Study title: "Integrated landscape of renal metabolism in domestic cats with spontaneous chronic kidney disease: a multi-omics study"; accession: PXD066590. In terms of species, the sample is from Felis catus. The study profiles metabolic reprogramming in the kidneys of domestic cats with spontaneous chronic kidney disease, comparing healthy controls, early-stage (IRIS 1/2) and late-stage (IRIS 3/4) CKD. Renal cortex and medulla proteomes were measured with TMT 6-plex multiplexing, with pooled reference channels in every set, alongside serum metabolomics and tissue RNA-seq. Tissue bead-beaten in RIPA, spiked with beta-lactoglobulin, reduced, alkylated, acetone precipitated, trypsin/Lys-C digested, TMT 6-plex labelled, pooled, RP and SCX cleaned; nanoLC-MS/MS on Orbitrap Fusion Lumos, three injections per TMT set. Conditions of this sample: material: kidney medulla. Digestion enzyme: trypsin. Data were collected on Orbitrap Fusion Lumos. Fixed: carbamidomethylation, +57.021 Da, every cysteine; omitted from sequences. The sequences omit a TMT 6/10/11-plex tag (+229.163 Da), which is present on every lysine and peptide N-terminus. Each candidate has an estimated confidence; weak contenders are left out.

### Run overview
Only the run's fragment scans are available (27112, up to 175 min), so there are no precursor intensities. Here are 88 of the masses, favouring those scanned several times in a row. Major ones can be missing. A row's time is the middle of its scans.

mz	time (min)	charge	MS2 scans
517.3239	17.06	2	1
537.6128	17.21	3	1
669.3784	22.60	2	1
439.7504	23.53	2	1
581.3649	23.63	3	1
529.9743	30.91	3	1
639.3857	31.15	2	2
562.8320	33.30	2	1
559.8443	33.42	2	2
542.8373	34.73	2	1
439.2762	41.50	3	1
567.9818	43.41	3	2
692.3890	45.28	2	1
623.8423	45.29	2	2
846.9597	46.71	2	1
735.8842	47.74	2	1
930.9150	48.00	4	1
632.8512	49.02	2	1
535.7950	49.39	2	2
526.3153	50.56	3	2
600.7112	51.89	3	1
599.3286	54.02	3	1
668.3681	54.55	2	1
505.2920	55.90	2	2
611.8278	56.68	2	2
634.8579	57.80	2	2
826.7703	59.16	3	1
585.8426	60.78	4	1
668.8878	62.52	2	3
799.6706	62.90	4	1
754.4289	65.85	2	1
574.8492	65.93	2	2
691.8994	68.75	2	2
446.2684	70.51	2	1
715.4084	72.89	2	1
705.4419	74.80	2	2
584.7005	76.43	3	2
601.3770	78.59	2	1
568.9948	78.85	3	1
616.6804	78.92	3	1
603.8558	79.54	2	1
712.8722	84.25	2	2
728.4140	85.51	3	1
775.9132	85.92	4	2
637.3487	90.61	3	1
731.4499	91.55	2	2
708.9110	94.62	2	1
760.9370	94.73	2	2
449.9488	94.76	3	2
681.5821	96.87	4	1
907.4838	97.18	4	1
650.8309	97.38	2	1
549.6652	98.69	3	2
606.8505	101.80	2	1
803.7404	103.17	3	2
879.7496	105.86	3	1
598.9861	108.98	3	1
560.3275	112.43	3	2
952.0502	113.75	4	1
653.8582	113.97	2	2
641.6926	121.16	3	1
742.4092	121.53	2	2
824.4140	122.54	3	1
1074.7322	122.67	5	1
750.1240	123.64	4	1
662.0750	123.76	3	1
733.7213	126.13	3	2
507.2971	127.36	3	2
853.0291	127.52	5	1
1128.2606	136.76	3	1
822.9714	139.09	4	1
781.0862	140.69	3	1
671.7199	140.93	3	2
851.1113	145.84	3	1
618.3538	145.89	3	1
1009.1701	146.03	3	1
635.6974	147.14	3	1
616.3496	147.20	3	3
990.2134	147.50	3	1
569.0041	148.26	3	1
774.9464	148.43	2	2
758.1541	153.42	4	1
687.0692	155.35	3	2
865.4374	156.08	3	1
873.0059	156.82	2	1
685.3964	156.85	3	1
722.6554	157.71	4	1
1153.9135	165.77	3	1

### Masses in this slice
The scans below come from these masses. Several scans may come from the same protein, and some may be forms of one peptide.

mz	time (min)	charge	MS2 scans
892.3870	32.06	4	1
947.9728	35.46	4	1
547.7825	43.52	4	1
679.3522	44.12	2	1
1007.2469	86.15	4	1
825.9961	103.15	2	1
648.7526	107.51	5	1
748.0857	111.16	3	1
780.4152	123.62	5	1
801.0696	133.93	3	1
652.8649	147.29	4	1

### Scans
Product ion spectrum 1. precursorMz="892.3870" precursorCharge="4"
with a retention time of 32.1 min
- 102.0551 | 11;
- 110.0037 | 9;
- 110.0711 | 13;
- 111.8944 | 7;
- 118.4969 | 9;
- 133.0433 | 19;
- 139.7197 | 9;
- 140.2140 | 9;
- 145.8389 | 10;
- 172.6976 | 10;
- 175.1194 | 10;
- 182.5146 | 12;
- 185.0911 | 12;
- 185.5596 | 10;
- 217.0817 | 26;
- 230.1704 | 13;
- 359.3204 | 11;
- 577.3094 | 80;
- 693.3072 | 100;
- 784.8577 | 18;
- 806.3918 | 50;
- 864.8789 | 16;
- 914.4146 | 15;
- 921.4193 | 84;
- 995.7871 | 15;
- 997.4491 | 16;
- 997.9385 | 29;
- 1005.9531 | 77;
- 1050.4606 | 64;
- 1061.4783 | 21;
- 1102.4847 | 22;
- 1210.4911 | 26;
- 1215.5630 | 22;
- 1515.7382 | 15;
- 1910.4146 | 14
Peak assignments:
mz,ion
693.3072,b4
921.4193,b6
577.3094,y5
1005.9531,y18 2+
1050.4606,b7
806.3918,b5
217.0817,internal SE
1210.4911,b8
1215.5630,y10
1102.4847,y9
1061.4783,y19-NH3 2+
133.0433,immonium C(cam)
997.4491,y18-NH3 2+
230.1704,tag ion
110.0711,immonium H
185.0911,internal PS
102.0551,immonium E
175.1194,y1
Likeliest peptide: TCSDIDECSEQPSVCGSHAICNNHPGTFR as its M+2 isotope
Match confidence: fairly high

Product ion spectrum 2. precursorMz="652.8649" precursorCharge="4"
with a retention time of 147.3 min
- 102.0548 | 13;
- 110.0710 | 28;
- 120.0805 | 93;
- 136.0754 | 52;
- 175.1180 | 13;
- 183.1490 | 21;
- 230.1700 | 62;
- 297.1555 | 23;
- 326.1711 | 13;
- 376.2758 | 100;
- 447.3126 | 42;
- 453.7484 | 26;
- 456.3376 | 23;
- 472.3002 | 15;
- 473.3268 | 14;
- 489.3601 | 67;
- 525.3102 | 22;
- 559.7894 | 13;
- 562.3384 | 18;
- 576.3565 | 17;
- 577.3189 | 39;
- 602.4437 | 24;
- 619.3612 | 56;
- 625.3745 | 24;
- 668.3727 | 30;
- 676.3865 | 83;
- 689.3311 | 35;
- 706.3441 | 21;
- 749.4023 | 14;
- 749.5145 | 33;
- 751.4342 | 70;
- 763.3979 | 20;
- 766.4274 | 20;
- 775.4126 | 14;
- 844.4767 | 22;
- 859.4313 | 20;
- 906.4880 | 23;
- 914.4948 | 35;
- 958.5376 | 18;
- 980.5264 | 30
Peak assignments:
mz,ion
376.2758,y1
120.0805,immonium F
676.3865,b4
489.3601,y2
230.1700,tag ion
577.3189,b3
749.5145,y4
602.4437,y3
297.1555,internal PAQ
844.4767,b6
326.1711,internal EVP
102.0548,immonium E
Likeliest peptide: AFEVPAQASSLNSNDVFILK
Match confidence: fairly high

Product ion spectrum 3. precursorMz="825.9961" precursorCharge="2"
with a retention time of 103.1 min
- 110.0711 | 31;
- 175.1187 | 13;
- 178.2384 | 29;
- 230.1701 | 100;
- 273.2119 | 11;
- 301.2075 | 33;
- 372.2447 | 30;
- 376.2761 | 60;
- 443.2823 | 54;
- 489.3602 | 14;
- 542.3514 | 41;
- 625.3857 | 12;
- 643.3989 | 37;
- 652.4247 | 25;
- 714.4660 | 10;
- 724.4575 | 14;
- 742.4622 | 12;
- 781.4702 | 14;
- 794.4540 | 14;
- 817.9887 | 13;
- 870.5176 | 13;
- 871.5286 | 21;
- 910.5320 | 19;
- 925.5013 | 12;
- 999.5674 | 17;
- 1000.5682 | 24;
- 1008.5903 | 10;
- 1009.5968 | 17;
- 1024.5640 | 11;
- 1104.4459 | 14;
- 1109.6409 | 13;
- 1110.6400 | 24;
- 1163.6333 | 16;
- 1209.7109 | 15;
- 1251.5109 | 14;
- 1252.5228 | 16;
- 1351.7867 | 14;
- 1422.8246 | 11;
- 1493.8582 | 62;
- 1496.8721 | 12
Peak assignments:
mz,ion
230.1701,tag ion
376.2761,y1
443.2823,b3
542.3514,b4
643.3989,b5
301.2075,b1
372.2447,b2
652.4247,y3
999.5674,b8
724.4575,b6-H2O
781.4702,y4
489.3602,y2
870.5176,b7
1109.6409,y7
625.3857,b5-H2O
742.4622,b6
273.2119,a1
1008.5903,y6
Likeliest peptide: AAAVTVQEYLK
Match confidence: high

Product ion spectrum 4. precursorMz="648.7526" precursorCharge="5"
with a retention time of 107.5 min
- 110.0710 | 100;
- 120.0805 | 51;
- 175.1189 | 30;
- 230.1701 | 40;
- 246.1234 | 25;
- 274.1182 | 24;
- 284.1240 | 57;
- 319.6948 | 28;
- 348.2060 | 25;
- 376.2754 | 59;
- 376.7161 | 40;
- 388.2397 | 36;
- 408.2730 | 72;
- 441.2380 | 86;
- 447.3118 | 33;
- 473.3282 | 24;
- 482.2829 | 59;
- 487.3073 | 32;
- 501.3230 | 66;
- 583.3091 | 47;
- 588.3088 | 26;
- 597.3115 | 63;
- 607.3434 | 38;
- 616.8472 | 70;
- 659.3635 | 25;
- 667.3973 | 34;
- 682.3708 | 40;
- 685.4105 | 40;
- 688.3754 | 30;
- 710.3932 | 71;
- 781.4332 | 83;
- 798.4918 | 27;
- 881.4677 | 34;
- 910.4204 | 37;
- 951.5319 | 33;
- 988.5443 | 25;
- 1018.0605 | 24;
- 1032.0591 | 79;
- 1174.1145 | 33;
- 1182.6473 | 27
Peak assignments:
mz,ion
110.0710,immonium H
441.2380,b7 2+
781.4332,y7
1032.0591,b18 2+
710.3932,y6
501.3230,b3
597.3115,y5
482.2829,y4
284.1240,internal GEP
376.7161,b6 2+
230.1701,tag ion
388.2397,b2
881.4677,b7
951.5319,y9
688.3754,b18 3+
175.1189,y1
319.6948,b4 2+
348.2060,b5 2+
988.5443,b17 2+
659.3635,b17 3+
473.3282,a3
Likeliest peptide: ASLHGGEPTTIIRQDLGSPEGIALDHLGR
Match confidence: high

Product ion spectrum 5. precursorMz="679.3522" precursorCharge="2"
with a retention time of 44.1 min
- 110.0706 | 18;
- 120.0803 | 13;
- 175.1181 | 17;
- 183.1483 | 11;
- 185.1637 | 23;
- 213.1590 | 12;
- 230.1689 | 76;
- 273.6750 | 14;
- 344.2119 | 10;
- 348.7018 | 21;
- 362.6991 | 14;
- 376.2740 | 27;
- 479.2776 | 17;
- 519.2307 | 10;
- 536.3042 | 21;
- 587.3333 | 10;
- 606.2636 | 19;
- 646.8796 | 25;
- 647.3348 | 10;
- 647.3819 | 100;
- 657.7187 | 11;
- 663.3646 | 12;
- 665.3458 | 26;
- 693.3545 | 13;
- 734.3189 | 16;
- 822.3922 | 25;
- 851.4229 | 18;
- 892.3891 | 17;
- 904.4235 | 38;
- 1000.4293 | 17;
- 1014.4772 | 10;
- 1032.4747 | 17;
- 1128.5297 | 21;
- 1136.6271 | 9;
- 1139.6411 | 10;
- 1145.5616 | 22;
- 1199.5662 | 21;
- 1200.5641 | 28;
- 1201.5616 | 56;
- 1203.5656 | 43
Peak assignments:
mz,ion
230.1689,tag ion
376.2740,y1
665.3458,y3
822.3922,b5
536.3042,y2
851.4229,y4
479.2776,a3
693.3545,b4
344.2119,b2
647.3348,y3-H2O
Likeliest peptide: GGYWECK
Match confidence: high

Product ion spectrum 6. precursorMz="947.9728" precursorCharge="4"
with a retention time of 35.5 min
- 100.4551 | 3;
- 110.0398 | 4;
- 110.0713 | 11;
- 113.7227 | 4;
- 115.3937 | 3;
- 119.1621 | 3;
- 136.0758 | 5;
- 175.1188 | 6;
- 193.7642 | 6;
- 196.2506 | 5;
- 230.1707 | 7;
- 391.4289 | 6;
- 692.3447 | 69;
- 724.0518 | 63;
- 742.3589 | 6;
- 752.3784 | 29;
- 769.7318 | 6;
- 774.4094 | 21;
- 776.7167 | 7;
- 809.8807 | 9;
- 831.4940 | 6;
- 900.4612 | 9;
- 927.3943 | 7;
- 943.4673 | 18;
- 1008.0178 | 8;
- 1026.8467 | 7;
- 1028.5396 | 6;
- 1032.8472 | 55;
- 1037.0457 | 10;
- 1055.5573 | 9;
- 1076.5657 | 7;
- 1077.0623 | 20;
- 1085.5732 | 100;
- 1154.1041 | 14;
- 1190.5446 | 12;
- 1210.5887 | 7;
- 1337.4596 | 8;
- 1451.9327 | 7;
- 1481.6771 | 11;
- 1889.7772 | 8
Peak assignments:
mz,ion
692.3447,b4
724.0518,y18 3+
1032.8472,y26 3+
752.3784,y14 2+
774.4094,y7
1077.0623,y18-NH3 2+
943.4673,p-NH3 4+
1154.1041,y19 2+
1190.5446,b9
1481.6771,b11
110.0713,immonium H
1037.0457,y17 2+
900.4612,y22 3+
230.1707,tag ion
1028.5396,y17-NH3 2+
175.1188,y1
769.7318,y19 3+
136.0758,immonium Y
Likeliest peptide: AEFDPGQDTYQHPPKDSSGQRVDVSPTSQR as its M+1 isotope
Match confidence: fairly high

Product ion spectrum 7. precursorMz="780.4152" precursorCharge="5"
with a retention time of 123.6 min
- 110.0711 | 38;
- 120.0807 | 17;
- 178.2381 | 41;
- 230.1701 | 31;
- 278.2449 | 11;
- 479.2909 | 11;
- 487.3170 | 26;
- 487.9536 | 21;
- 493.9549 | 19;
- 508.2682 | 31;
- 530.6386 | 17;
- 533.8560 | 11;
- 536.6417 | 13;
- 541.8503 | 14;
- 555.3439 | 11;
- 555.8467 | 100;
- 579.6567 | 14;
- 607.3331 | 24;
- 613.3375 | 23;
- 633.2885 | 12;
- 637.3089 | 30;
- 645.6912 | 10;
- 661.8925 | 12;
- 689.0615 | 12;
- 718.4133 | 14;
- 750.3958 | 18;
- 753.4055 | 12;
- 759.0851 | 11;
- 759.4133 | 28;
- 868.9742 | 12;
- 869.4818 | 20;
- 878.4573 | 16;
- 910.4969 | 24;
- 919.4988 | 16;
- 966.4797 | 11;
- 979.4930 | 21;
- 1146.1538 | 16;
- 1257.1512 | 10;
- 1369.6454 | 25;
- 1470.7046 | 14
Peak assignments:
mz,ion
555.8467,b5 2+
110.0711,immonium H
508.2682,y3
230.1701,tag ion
637.3089,y4
487.3170,b4 2+
1369.6454,y10
910.4969,b12-H2O 2+
613.3375,b12 3+
979.4930,y7
869.4818,b11 2+ isotope
493.9549,b9 3+
750.3958,y5
120.0807,immonium F
919.4988,b12 2+
1146.1538,b16 2+
878.4573,y6
1470.7046,y11
579.6567,b11 3+
536.6417,b10 3+
868.9742,b11 2+
Likeliest peptide: CIIKHPNGTQETILLNHTFNETQIEWFR
Match confidence: high

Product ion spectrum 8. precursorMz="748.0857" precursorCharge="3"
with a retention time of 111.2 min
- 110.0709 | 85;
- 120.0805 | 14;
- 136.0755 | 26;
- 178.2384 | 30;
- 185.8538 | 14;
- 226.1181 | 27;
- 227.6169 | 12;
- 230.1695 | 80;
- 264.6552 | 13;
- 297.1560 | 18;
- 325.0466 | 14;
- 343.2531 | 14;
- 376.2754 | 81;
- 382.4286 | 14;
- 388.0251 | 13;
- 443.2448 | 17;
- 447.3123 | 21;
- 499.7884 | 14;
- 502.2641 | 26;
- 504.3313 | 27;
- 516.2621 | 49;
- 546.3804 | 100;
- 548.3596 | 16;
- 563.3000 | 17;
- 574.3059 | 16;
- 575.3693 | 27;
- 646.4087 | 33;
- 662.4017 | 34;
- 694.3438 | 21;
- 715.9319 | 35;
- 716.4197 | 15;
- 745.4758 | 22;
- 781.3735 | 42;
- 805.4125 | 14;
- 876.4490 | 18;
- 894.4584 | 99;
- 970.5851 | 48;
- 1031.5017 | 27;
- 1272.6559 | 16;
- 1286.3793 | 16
Peak assignments:
mz,ion
894.4584,b6
110.0709,immonium H
376.2754,y1
230.1695,tag ion
516.2621,b7 2+
970.5851,y7
781.3735,b5
646.4087,y4
504.3313,y2
575.3693,y3
226.1181,internal QP
745.4758,y5
694.3438,b4
876.4490,b6-H2O
563.3000,b3
1272.6559,b9
120.0805,immonium F
Likeliest peptide: FDAMSLHIQPQVAAQK
Match confidence: high

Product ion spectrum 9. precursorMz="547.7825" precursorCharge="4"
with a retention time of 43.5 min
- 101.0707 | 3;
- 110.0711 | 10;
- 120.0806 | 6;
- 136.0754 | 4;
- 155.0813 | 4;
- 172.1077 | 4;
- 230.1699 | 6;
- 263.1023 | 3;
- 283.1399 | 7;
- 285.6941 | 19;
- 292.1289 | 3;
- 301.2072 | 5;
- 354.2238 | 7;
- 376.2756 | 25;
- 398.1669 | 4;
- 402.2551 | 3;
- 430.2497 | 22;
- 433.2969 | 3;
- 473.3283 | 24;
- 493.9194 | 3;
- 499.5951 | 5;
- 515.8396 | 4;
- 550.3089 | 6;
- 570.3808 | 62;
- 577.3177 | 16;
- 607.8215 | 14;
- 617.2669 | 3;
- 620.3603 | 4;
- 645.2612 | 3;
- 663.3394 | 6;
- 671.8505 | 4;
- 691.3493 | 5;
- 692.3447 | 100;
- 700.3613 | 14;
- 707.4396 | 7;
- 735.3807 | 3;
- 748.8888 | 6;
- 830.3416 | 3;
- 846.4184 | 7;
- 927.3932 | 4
Peak assignments:
mz,ion
692.3447,b4
570.3808,y3
376.2756,y1
473.3283,y2
430.2497,b2
285.6941,y3 2+
577.3177,b3
607.8215,y8 2+
700.3613,y10 2+
110.0711,immonium H
846.4184,b6
707.4396,y4
354.2238,y4 2+
283.1399,internal PGQ
230.1699,tag ion
663.3394,y9-NH3 2+
550.3089,y7 2+
748.8888,y11 2+
120.0806,immonium F
301.2072,b1
499.5951,y11 3+
691.3493,y10-H2O 2+
136.0754,immonium Y
398.1669,internal DPGQ
671.8505,y9 2+
155.0813,internal PG
402.2551,a2
292.1289,internal YQ
101.0707,immonium Q
263.1023,internal FD
Likeliest peptide: AEFDPGQDTYQHPPK
Match confidence: high

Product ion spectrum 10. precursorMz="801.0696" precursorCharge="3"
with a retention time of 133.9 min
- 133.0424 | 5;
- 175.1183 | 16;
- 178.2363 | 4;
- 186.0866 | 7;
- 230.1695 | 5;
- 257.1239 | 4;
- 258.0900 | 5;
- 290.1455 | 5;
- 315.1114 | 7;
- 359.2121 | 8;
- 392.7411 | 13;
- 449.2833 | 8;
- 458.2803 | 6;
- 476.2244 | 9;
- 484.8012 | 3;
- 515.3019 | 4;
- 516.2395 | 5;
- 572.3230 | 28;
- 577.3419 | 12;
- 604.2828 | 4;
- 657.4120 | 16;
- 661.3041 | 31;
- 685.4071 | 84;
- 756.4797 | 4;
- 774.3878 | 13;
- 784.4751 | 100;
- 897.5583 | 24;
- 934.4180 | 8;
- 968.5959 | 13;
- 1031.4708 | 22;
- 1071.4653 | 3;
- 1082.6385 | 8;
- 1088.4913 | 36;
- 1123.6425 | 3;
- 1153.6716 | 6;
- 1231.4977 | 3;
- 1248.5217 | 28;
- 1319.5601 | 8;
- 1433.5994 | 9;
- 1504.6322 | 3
Peak assignments:
mz,ion
784.4751,b6
685.4071,b5
1088.4913,y9
661.3041,y5
572.3230,b4
1248.5217,y10
897.5583,b7
1031.4708,y8
657.4120,a5
175.1183,y1
968.5959,b8
774.3878,y6
476.2244,y3
1433.5994,y12
1082.6385,b9
934.4180,y7
1319.5601,y11
359.2121,b1
186.0866,internal AN
315.1114,internal CGP
458.2803,b2
1153.6716,b10
258.0900,internal PC
133.0424,immonium C(cam)
230.1695,tag ion
516.2395,y8 2+
290.1455,y2
515.3019,b3
756.4797,a6
604.2828,y4
257.1239,internal ANA
1504.6322,y13
1231.4977,y10-NH3
1071.4653,y9-NH3
Likeliest peptide: EVGGIVLANACGPCIGQWDR
Match confidence: high

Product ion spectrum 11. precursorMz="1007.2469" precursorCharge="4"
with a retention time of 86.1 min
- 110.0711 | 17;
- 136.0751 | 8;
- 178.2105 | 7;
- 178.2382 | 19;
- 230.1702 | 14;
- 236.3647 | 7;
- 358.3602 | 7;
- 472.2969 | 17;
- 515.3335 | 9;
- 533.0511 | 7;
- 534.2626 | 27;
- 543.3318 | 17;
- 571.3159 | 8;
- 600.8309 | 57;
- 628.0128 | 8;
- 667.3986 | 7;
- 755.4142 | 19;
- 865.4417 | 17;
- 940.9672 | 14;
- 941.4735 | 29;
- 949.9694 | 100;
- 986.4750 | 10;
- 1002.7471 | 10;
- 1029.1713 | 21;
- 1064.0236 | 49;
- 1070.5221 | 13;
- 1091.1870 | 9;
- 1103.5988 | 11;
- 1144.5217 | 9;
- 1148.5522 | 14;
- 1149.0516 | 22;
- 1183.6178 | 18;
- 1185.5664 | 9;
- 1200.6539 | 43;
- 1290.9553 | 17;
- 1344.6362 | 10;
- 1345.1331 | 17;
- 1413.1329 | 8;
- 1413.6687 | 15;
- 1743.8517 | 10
Peak assignments:
mz,ion
949.9694,b15 2+
600.8309,y9 2+
1064.0236,y17 2+
1200.6539,y9
941.4735,b7
534.2626,y5
1149.0516,b19 2+ isotope
755.4142,b5
1345.1331,b22 2+ isotope
543.3318,b3
110.0711,immonium H
472.2969,b2
865.4417,y13 2+
940.9672,b15-H2O 2+
1148.5522,b19 2+
230.1702,tag ion
1070.5221,b8
1103.5988,y8
1344.6362,b22 2+
1002.7471,p-NH3 4+
136.0751,immonium Y
667.3986,internal PPKD
Likeliest peptide: LEAPDADELPRAEFDPGQDTYQHPPKDSSGQR as its M+1 isotope
Match confidence: fairly high

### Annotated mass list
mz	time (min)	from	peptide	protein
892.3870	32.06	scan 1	TCSDIDECSEQPSVCGSHAICNNHPGTFR as its M+2 isotope	NID1
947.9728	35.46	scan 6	AEFDPGQDTYQHPPKDSSGQRVDVSPTSQR as its M+1 isotope	ACO2
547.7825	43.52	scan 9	AEFDPGQDTYQHPPK	ACO2
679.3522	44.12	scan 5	GGYWECK	OSBP
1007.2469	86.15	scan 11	LEAPDADELPRAEFDPGQDTYQHPPKDSSGQR as its M+1 isotope	ACO2
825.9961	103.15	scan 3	AAAVTVQEYLK	VIL1
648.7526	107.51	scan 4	ASLHGGEPTTIIRQDLGSPEGIALDHLGR	NID1
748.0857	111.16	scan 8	FDAMSLHIQPQVAAQK	VIL1
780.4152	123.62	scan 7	CIIKHPNGTQETILLNHTFNETQIEWFR	ACO2
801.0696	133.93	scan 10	EVGGIVLANACGPCIGQWDR	ACO2
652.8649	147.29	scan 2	AFEVPAQASSLNSNDVFILK	VIL1

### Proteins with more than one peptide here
- Scans 1 and 4: 2 peptides of Nidogen 1 (NID1, A0ABI7YTU5). These scans cover residues 707-735 and 1002-1030 of its 1267 residues.
- Scans 2, 3 and 8: 3 peptides of Villin-1 (VIL1, A0ABI7YPH3). These scans cover residues 375-390, 530-549 and 673-683 of its 827 residues.
- Scans 6, 7, 9, 10 and 11: 5 peptides of Aconitate hydratase, mitochondrial (ACO2, A0ABI8ADN6). These scans cover residues 445-464, 531-571 and 747-774 of its 788 residues.